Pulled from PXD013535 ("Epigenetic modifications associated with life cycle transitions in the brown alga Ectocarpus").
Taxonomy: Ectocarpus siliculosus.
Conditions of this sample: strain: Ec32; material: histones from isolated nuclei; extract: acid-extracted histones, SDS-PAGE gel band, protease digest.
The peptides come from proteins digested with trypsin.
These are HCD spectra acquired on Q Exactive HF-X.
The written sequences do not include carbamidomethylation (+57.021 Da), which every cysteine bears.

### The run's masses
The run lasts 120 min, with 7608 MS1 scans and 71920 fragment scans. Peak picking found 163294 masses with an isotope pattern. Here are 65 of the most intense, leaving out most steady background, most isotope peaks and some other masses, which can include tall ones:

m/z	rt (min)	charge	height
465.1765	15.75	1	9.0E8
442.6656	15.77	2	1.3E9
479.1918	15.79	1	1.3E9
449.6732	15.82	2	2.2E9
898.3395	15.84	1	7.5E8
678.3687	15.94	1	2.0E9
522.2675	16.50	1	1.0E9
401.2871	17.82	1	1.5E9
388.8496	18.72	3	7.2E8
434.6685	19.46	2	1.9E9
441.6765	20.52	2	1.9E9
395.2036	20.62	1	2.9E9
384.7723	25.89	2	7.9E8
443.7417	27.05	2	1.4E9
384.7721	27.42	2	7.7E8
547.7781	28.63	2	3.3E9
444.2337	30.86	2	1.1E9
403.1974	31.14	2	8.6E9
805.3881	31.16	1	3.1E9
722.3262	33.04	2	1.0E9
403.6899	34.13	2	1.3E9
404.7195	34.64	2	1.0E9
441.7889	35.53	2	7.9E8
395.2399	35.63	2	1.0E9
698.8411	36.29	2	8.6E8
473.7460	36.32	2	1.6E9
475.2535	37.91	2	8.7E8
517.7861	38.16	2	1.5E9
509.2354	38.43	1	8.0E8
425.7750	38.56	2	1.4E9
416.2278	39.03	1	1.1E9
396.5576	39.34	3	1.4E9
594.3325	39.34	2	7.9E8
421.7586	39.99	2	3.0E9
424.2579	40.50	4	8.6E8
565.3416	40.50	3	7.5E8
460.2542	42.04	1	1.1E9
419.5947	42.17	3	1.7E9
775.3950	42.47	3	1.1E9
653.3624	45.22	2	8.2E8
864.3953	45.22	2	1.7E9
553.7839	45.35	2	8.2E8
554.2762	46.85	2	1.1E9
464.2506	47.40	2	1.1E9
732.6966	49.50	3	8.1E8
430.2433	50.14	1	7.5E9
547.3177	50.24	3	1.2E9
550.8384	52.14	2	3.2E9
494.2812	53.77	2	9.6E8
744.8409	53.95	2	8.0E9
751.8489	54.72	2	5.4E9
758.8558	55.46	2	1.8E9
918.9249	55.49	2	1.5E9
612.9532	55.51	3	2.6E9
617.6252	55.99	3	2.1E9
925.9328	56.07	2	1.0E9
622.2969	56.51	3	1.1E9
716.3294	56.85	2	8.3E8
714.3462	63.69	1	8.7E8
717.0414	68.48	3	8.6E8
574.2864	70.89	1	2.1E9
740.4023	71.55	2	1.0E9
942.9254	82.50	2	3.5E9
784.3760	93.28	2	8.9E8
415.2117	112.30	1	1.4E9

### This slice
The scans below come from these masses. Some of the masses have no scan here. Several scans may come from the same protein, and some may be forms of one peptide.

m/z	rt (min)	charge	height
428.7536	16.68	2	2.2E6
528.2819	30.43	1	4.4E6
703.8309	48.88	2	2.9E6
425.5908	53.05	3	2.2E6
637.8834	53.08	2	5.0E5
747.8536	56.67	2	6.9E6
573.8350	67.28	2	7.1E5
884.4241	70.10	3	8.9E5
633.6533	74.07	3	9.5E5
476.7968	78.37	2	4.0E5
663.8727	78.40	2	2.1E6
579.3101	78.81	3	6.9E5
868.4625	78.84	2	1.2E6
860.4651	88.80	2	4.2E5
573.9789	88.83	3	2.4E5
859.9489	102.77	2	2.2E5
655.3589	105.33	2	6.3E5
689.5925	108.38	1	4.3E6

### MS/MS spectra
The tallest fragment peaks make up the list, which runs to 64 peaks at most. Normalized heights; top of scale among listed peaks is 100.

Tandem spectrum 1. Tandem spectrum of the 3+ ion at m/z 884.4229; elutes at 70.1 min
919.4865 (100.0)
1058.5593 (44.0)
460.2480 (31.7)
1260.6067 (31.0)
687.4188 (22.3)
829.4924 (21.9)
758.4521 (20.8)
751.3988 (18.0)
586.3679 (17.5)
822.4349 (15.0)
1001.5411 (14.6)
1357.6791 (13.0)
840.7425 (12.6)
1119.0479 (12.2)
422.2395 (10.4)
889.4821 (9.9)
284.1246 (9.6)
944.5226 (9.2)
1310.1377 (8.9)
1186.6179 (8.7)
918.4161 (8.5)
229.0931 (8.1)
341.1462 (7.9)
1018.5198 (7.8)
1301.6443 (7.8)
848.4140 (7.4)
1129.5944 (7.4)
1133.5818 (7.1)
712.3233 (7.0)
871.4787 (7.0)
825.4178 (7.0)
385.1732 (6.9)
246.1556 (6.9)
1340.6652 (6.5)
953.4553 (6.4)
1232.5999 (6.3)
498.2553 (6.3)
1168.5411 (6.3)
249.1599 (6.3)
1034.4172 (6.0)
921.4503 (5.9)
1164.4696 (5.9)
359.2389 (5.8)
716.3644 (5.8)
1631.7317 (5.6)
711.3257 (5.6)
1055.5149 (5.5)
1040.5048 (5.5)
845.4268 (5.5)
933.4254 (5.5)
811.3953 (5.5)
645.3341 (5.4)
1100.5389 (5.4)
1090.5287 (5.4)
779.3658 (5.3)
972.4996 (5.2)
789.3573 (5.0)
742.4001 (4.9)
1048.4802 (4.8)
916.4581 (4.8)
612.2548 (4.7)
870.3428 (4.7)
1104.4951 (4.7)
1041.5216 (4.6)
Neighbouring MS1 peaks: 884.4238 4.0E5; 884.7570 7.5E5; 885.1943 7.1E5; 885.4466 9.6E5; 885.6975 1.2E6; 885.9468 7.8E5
Proposed peptide: GGNSAGNSGNAFFIGNGAGGDAATGGIIAR, high, 90%
Fragment assignments:
y12+	1058.56
y28-NH3++	1260.61
y7+	687.42
y9+	829.49
y8+	758.45
y6+	586.37
y11+	1001.54
y16+	1357.68
y10+	944.52
y14+	1186.62
b3+	229.09
y13+	1129.59
y2+	246.16
y16-NH3+	1340.67
b12+	1034.42
b13-NH3+	1164.47
y3+	359.24
b11-NH3+	870.34
y12-NH3+	1041.52

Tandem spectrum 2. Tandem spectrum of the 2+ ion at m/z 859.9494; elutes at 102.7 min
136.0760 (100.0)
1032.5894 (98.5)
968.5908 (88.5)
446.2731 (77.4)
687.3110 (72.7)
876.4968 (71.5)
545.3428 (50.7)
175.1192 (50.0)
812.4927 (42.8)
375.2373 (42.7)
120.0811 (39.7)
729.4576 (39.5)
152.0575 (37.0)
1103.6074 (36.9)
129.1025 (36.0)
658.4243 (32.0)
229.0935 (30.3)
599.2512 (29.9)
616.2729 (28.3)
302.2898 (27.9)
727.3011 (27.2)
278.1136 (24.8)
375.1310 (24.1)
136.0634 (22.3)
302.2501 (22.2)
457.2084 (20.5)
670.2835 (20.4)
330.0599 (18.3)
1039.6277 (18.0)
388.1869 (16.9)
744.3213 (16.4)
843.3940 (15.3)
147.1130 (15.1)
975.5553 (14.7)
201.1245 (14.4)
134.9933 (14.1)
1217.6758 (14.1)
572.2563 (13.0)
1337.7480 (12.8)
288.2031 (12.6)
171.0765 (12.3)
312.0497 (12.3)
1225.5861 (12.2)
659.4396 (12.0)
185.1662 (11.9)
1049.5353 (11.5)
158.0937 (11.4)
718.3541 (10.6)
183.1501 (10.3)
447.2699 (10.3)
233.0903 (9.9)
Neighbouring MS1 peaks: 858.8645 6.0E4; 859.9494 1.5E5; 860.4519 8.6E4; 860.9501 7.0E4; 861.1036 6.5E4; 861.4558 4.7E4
Proposed peptide: (pyro)-QLYNNAGVM(ox)ALVASLR, very high, 99%
Fragment assignments:
Y immonium	136.08
y10+	1032.59
y10-CH4SO+	968.59
y4+	446.27
b6+	687.31
y8+	876.50
y5+	545.34
y1+	175.12
y3+	375.24
y7+	729.46
y6+	658.42
internal NN	229.09
b5-NH3+	599.25
b5+	616.27
b7-NH3+	727.30
internal YN	278.11
b6-NH3+	670.28
y11-CH4SO+	1039.63
b3+	388.19
b8+	843.39
y9+	975.56
internal SL	201.12
y12+	1217.68
y2+	288.20
y1-NH3+	158.09

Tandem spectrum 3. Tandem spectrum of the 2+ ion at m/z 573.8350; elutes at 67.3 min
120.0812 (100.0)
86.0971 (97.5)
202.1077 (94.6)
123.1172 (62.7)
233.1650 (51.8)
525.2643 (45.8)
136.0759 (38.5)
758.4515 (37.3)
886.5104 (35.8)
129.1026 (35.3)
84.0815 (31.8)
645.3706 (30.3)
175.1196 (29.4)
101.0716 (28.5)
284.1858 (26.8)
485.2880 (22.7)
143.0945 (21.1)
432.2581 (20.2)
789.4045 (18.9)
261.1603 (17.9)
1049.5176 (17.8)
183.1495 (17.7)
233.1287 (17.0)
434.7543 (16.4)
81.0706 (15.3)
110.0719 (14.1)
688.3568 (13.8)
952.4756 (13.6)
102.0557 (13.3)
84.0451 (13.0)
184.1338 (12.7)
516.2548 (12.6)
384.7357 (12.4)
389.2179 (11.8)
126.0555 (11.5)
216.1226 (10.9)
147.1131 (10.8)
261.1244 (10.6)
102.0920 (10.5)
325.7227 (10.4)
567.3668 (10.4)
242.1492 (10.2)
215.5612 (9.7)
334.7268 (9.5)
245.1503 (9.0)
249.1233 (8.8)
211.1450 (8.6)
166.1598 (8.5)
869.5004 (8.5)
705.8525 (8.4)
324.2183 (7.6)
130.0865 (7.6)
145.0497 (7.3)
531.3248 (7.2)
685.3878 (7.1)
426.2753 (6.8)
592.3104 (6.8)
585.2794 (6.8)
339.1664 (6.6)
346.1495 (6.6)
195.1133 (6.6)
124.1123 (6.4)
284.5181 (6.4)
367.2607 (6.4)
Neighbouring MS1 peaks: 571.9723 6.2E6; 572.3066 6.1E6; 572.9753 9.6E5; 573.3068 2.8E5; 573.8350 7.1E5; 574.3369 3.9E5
Proposed peptide: FLQLNVSGLR, very high, 99%
Fragment assignments:
F immonium	120.08
L/I immonium	86.10
a2+	233.17
y7+	758.45
y8+	886.51
y6+	645.37
y1+	175.12
Q immonium	101.07
y4+	432.26
b2+	261.16
y8-H2O++	434.75
Q-NH3 immonium	84.05
b3+	389.22
y5+	531.32

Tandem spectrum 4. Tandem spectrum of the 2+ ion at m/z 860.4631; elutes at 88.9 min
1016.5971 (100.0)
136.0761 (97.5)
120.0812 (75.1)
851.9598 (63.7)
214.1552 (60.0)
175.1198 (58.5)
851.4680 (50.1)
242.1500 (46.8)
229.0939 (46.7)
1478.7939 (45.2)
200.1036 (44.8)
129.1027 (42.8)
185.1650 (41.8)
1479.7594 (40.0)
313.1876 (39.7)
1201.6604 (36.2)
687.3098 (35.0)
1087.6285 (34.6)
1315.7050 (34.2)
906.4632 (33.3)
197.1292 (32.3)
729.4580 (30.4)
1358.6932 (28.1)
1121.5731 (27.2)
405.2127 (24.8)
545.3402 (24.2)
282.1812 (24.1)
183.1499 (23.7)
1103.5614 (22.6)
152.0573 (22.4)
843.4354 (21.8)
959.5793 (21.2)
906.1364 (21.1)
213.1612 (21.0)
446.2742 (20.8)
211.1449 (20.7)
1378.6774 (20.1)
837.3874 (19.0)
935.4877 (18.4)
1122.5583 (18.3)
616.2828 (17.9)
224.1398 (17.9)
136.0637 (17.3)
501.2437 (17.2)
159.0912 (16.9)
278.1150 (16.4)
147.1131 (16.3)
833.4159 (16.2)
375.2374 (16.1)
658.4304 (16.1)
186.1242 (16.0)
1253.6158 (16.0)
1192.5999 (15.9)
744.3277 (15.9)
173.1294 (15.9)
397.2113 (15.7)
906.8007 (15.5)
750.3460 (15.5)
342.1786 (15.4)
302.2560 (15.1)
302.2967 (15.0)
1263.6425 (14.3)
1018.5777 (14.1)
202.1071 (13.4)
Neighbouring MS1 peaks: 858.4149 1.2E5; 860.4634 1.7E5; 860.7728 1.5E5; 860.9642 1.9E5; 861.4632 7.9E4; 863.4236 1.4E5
Relative to scan 2, the neutral mass is about 1.03 Da heavier. Recurring here: scan 2's y1+, y3+, y4+, y5+, y6+ and y7+.
Proposed peptide: QLYNNAGVMALVASLR, very high, 99%
Fragment assignments:
y10+	1016.60
Y immonium	136.08
p-NH3++	851.96
a2+	214.16
y1+	175.12
p-H2O++	851.47
b2+	242.15
internal NN	229.09
y14+	1478.79
internal LV-CO	185.17
y12+	1201.66
b6-NH3+	687.31
y11+	1087.63
y13+	1315.71
y7+	729.46
b3+	405.21
y5+	545.34
y9+	959.58
internal LV	213.16
y4+	446.27
b5-NH3+	616.28
b2-H2O+	224.14
b4-H2O+	501.24
internal YN	278.12
y3+	375.24
y6+	658.43
b7-NH3+	744.33
internal NAGV	342.18

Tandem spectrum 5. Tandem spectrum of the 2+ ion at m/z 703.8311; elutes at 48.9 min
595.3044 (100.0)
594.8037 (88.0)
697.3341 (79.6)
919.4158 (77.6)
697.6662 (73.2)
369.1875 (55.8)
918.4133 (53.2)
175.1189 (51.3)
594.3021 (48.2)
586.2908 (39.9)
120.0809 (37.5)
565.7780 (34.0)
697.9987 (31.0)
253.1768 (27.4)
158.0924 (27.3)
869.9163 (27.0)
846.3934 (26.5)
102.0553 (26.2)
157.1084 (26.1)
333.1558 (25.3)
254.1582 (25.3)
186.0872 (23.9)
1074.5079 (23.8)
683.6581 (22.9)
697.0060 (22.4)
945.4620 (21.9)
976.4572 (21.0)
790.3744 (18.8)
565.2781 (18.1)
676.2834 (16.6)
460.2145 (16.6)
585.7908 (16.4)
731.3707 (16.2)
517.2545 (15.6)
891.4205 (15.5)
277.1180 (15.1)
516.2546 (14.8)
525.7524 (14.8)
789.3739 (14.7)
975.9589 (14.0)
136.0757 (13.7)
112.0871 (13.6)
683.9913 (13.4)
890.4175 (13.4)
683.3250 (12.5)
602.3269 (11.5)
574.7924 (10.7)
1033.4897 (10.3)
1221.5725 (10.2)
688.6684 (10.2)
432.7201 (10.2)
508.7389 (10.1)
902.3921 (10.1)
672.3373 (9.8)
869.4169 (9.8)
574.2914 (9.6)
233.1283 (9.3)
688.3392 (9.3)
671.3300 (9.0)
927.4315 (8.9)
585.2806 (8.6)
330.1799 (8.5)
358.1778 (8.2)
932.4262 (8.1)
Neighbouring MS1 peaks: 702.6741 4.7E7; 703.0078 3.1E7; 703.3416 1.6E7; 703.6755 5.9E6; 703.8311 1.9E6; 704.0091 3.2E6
Proposed peptide: NAFEVDEGEQIR, very high, 99%
Fragment assignments:
y1+	175.12
F immonium	120.08
a2+	158.09
y7+	846.39
E immonium	102.06
y1-H2O+	157.11
b3+	333.16
b2+	186.09
y9+	1074.51
y8+	945.46
y6+	731.37
R-NH3 immonium	112.09
y5+	602.33
y10+	1221.57

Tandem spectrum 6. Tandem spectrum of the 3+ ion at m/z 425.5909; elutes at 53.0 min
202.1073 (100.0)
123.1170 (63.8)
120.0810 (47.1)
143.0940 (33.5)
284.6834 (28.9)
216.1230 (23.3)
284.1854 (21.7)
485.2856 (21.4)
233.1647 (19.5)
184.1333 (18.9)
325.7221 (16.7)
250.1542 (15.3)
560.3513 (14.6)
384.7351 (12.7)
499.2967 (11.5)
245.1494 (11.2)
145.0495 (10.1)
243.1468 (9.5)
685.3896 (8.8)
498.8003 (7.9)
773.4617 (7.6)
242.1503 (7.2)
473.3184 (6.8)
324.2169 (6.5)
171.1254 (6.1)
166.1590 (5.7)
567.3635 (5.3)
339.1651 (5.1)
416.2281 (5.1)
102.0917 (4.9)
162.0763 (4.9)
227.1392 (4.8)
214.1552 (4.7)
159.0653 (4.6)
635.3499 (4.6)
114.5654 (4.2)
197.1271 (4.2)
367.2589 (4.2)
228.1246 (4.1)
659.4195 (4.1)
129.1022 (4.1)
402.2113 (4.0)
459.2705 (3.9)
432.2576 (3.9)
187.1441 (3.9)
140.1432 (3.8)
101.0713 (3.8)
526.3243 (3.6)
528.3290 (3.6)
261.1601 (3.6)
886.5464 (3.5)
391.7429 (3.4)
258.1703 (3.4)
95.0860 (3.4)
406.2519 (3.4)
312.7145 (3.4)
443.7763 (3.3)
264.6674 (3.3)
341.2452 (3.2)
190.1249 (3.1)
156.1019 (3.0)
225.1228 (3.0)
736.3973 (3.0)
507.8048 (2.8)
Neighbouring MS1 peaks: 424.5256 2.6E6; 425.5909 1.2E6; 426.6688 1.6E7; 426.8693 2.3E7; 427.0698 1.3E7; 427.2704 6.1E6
Relative to scan 3, this peptide measures about 128.10 Da heavier. The peaks in common include that scan's b2+. Shifted by that mass: that scan's y4+ to 560.35 (y5+ here), y5+ to 659.42 (y6+ here), y6+ to 773.46 (y7+ here), y7+ to 886.55 (y8+ here).
Proposed peptide: FLQLNVSGLRK, very high, 99%
Fragment assignments:
F immonium	120.08
a2+	233.16
y5+	560.35
y9-NH3++	499.30
b2-H2O+	243.15
y9-H2O++	498.80
y7+	773.46
y4+	473.32
y6+	659.42
y1-H2O+	129.10
Q immonium	101.07
b2+	261.16
y8+	886.55
y8++	443.78
y9++	507.80

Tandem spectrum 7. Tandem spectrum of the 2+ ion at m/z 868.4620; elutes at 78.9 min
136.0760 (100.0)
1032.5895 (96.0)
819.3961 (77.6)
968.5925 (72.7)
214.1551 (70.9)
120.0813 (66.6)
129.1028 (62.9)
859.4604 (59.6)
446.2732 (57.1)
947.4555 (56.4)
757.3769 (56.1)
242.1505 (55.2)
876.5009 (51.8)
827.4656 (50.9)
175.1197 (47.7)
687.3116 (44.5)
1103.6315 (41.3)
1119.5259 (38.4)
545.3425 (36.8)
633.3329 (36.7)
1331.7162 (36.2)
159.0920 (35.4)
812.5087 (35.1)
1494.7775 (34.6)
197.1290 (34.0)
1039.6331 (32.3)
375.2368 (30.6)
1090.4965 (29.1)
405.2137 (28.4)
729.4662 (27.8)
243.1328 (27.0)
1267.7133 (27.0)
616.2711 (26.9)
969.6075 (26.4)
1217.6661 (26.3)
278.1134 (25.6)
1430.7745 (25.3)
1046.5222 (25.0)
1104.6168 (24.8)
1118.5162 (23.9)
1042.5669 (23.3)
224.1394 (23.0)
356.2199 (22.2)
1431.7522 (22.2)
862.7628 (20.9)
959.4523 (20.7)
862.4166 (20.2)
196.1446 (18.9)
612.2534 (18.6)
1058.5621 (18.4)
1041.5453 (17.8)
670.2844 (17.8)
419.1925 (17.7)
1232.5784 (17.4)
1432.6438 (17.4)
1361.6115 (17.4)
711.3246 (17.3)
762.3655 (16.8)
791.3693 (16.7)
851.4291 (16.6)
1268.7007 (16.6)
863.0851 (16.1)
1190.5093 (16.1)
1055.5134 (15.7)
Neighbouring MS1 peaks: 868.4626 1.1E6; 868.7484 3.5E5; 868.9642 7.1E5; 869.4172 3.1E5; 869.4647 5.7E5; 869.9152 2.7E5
Relative to scan 4, this peptide measures about 16.00 Da heavier. Shared peaks include scan 4's b2+, b3+, y1+, y3+, y4+, y5+ and y7+. Moved by the same mass: that scan's y10+ to 1032.59, y11+ to 1103.63, y12+ to 1217.67, y13+ to 1331.72, y14+ to 1494.78.
Proposed peptide: QLYNNAGVM(ox)ALVASLR, very high, 99%
Fragment assignments:
Y immonium	136.08
y10+	1032.59
y10-CH4SO+	968.59
a2+	214.16
p-H2O++	859.46
y4+	446.27
b2+	242.15
y8+	876.50
y1+	175.12
b6-NH3+	687.31
y11+	1103.63
y5+	545.34
y13+	1331.72
y14+	1494.78
y11-CH4SO+	1039.63
y3+	375.24
b3+	405.21
y7+	729.47
y13-CH4SO+	1267.71
b5-NH3+	616.27
y12+	1217.67
internal YN	278.11
y14-CH4SO+	1430.77
b2-H2O+	224.14

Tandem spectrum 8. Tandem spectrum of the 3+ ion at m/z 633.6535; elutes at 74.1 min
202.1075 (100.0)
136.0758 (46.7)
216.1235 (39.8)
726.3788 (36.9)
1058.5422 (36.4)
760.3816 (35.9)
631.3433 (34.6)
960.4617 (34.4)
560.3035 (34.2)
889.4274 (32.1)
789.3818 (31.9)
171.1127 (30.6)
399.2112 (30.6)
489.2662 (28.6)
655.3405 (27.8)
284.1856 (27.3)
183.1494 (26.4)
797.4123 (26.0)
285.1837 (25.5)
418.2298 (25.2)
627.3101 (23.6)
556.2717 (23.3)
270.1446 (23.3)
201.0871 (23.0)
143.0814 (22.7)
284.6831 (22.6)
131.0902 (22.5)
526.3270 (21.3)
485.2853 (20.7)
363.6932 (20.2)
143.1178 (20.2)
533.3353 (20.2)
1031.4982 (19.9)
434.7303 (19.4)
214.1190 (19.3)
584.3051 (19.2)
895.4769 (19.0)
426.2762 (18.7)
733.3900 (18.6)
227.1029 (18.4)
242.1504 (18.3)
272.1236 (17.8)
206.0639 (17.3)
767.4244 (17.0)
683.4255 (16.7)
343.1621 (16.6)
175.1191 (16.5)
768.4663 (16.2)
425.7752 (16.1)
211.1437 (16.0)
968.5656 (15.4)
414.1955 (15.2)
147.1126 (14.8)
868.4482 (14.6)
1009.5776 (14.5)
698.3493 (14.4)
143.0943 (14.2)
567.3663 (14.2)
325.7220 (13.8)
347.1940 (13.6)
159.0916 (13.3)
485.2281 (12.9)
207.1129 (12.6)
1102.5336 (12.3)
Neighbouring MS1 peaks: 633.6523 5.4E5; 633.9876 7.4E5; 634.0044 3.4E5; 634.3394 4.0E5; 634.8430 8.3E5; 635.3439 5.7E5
Proposed peptide: VAAAEAAAAAAAAEEAAAAAEK, very high, 99%
Fragment assignments:
b9+	726.38
y8+	760.38
y7+	631.34
y10+	960.46
y6+	560.30
y9+	889.43
b2+	171.11
y5+	489.27
b8+	655.34
b10+	797.41
y4+	418.23
a2+	143.12
y11+	1031.50
internal AAA	214.12
b7+	584.31
b3+	242.15
internal AAE	272.12
internal AAAE	343.16
y1+	147.11
b11+	868.45
y3+	347.19
y12+	1102.53

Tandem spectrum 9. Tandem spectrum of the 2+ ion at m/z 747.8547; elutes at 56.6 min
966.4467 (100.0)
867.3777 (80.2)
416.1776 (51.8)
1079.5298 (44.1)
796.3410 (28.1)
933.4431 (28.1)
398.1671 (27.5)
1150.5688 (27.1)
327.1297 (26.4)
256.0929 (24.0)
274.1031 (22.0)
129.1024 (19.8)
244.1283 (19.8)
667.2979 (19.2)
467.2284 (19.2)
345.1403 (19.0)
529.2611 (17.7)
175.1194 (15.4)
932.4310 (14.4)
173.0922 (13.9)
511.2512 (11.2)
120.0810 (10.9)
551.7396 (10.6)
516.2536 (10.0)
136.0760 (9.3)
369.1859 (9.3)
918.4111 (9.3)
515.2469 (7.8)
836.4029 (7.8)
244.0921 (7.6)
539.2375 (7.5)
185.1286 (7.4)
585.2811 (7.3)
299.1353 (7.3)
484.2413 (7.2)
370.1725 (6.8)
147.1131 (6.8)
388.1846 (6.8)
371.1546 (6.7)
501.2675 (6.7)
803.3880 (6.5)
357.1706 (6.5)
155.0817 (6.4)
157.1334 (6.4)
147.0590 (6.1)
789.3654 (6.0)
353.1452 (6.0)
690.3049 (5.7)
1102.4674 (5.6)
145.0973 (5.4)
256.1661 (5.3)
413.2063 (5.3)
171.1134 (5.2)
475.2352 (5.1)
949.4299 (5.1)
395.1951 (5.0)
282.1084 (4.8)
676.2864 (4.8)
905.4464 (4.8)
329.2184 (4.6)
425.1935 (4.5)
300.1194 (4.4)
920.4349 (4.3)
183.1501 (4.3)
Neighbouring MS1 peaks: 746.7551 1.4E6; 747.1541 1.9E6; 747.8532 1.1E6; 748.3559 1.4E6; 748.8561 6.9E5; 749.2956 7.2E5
Proposed peptide: none found

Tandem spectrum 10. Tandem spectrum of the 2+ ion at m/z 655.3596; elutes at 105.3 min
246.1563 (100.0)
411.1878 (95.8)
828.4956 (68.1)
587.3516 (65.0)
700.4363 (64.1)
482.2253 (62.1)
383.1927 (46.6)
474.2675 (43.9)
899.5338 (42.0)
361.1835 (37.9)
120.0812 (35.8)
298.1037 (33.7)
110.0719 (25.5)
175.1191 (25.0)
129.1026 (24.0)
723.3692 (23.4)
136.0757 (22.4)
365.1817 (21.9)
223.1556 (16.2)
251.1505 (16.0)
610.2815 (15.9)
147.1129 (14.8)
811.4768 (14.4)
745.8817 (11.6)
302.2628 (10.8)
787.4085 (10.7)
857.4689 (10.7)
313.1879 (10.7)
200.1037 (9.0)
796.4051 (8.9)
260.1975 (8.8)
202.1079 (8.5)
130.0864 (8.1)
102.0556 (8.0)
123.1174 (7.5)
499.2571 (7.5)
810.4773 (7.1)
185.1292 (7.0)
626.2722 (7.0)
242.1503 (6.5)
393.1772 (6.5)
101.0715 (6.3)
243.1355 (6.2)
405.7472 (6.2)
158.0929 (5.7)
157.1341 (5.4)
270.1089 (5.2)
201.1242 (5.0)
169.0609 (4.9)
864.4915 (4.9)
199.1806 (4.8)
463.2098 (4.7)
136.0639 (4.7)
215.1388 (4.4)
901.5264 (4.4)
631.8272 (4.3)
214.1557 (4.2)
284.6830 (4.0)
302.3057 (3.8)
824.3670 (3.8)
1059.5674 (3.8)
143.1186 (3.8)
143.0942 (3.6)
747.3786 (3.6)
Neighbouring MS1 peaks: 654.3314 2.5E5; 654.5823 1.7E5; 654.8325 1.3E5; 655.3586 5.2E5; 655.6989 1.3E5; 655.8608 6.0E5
Proposed peptide: (pyro)-QGELAQLLLDAR, very high, 99%
Fragment assignments:
y2+	246.16
b4+	411.19
y7+	828.50
y5+	587.35
y6+	700.44
b5+	482.23
a4+	383.19
y4+	474.27
y8+	899.53
y3+	361.18
b3+	298.10
y1+	175.12
b7+	723.37
b6+	610.28
internal LAQ	313.19
internal AQ	200.10
E immonium	102.06
y7-H2O+	810.48
internal LA	185.13
internal QL	242.15
b4-H2O+	393.18
Q immonium	101.07
internal EL	243.14
y7-H2O++	405.75
y1-NH3+	158.09
internal LA-CO	157.13
a3+	270.11
b2+	169.06
internal EL-CO	215.14
internal QL-CO	214.16

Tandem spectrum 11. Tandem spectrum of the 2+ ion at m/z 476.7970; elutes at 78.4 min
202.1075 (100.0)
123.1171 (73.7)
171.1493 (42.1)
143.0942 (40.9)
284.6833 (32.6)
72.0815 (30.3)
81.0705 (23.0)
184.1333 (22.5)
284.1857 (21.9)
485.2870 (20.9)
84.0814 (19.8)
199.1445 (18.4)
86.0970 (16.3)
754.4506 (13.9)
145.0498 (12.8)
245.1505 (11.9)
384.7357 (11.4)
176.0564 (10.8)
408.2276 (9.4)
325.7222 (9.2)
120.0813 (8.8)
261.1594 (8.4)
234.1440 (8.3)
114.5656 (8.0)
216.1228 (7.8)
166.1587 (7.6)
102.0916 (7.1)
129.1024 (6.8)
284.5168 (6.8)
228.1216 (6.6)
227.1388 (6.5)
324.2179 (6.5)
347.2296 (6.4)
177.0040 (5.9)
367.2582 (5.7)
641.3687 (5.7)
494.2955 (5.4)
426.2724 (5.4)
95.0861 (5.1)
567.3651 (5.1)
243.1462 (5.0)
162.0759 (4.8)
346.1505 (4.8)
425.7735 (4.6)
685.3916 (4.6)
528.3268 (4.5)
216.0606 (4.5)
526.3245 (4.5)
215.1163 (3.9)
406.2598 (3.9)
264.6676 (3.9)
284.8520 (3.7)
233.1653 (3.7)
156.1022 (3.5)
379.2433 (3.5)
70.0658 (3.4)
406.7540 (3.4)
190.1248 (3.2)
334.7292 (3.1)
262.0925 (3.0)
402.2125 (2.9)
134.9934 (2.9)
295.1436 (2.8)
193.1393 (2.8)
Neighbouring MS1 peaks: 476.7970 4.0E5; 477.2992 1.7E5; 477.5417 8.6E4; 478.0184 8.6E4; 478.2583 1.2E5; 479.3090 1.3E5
Proposed peptide: VVLFFLSK, very high, 99%
Fragment assignments:
a2+	171.15
V immonium	72.08
K-NH3 immonium	84.08
b2+	199.14
L/I immonium	86.10
y6+	754.45
internal LFF	408.23
F immonium	120.08
y2+	234.14
y1-H2O+	129.10
y3+	347.23
y5+	641.37
y4+	494.30

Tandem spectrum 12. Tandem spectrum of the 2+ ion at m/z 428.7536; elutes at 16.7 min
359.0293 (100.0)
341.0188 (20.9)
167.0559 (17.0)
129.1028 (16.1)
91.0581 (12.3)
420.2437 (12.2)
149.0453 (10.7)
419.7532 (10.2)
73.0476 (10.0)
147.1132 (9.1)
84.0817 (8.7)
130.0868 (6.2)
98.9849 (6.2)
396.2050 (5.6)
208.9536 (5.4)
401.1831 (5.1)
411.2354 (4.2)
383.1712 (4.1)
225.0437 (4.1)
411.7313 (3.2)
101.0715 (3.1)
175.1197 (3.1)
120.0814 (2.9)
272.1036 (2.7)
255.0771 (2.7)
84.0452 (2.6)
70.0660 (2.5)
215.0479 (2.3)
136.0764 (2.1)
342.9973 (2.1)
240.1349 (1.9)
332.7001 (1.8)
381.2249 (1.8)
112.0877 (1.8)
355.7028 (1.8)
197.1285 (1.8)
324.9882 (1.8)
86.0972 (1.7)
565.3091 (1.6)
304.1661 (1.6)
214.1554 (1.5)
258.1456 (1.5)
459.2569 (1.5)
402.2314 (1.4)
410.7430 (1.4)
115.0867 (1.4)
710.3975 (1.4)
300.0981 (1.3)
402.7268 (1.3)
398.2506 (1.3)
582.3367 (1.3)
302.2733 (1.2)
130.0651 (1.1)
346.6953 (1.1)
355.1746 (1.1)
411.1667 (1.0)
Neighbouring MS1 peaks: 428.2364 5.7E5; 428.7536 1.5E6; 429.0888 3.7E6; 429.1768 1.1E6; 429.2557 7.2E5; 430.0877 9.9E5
Proposed peptide: QLRPSQK, high, 95%
Fragment assignments:
y1-H2O+	129.10
p-NH3++	420.24
p-H2O++	419.75
y1+	147.11
K-NH3 immonium	84.08
y1-NH3+	130.09
a1+	101.07
Q-NH3 immonium	84.05
P immonium	70.07
b3-NH3+	381.22
R-NH3 immonium	112.09
b6++	355.70
L/I immonium	86.10
b5-NH3+	565.31
a2+	214.16
y2-NH3+	258.15
y4+	459.26
b6+	710.40
b3+	398.25
b5+	582.34
b6-H2O++	346.70

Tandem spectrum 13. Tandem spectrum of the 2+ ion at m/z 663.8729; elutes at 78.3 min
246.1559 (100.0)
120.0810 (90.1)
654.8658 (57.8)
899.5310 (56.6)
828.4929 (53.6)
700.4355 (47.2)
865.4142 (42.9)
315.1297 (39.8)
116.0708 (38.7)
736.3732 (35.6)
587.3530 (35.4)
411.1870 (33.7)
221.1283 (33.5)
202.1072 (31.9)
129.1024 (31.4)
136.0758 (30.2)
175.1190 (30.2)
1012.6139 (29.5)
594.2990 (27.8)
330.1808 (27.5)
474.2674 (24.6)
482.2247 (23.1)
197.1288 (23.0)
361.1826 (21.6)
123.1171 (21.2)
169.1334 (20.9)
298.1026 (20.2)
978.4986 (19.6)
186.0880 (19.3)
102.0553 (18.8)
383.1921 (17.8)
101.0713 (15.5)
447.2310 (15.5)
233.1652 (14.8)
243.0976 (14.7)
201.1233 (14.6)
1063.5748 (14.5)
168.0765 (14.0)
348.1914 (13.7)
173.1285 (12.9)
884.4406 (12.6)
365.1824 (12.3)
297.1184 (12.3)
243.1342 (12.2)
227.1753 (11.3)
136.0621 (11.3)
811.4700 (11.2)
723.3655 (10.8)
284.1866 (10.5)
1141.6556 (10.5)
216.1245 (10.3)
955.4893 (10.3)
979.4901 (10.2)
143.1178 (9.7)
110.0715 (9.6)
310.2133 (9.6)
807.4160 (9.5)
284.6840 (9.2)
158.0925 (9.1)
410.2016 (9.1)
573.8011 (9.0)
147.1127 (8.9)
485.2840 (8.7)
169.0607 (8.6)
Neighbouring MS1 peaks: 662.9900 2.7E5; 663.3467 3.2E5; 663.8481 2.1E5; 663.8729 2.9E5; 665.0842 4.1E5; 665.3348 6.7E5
Relative to scan 10, the neutral mass is about 17.03 Da heavier. Shared peaks include scan 10's y1+, y2+, y3+, y4+, y5+, y6+, y7+ and y8+. Shifted by that mass: that scan's b2+ to 186.09, b3+ to 315.13.
Proposed peptide: QGELAQLLLDAR, very high, 99%
Fragment assignments:
y2+	246.16
p-H2O++	654.87
y8+	899.53
y7+	828.49
y6+	700.44
b3+	315.13
y5+	587.35
b4-NH3+	411.19
y1+	175.12
y9+	1012.61
y4+	474.27
b5-NH3+	482.22
y3+	361.18
b3-NH3+	298.10
b2+	186.09
E immonium	102.06
a1+	101.07
b10-H2O+	1063.57
b2-H2O+	168.08
b3-H2O+	297.12
internal EL	243.13
internal LL	227.18
y7-NH3+	811.47
b7-NH3+	723.37
y10+	1141.66
a2+	158.09
b4-H2O+	410.20
b2-NH3+	169.06
Apparently also in the isolation window: LSFLEAAFGTNR, 2+, precursor 663.35. Ions: b2+ 201.12, b3+ 348.19, y4+ 447.23, y5+ 594.30, y7+ 736.37, y8+ 865.41, y9+ 978.50

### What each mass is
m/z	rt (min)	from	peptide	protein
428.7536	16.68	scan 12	QLRPSQK	SPX domain-containing protein (D8LS38)
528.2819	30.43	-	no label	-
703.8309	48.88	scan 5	NAFEVDEGEQIR	SPX domain-containing protein (D8LS38)
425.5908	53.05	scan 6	FLQLNVSGLRK	SPX domain-containing protein (D8LS38)
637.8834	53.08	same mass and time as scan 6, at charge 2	FLQLNVSGLRK	SPX domain-containing protein (D8LS38)
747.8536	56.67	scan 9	no label	-
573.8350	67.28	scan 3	FLQLNVSGLR	SPX domain-containing protein (D8LS38)
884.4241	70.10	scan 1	GGNSAGNSGNAFFIGNGAGGDAATGGIIAR	SPX domain-containing protein (D8LS38)
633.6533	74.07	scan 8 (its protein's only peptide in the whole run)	VAAAEAAAAAAAAEEAAAAAEK	Uncharacterized protein (D8LE85) (rests on one peptide)
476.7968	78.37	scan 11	VVLFFLSK	SPX domain-containing protein (D8LS38)
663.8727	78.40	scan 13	QGELAQLLLDAR	SPX domain-containing protein (D8LS38)
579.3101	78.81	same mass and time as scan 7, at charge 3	QLYNNAGVM(ox)ALVASLR	SPX domain-containing protein (D8LS38)
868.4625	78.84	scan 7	QLYNNAGVM(ox)ALVASLR	SPX domain-containing protein (D8LS38)
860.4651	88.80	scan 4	QLYNNAGVMALVASLR	SPX domain-containing protein (D8LS38)
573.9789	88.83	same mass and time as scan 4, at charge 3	QLYNNAGVMALVASLR	SPX domain-containing protein (D8LS38)
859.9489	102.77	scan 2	(pyro)-QLYNNAGVM(ox)ALVASLR	SPX domain-containing protein (D8LS38)
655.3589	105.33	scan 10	(pyro)-QGELAQLLLDAR	SPX domain-containing protein (D8LS38)
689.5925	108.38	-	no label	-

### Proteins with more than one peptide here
- Scans 1, 2, 3, 4, 5, 6, 7, 10, 11, 12 and 13: 8 peptides of SPX domain-containing protein (Esi_0070_0005, D8LS38). These scans cover residues 9-65, 86-96 and 128-155 of its 747 residues.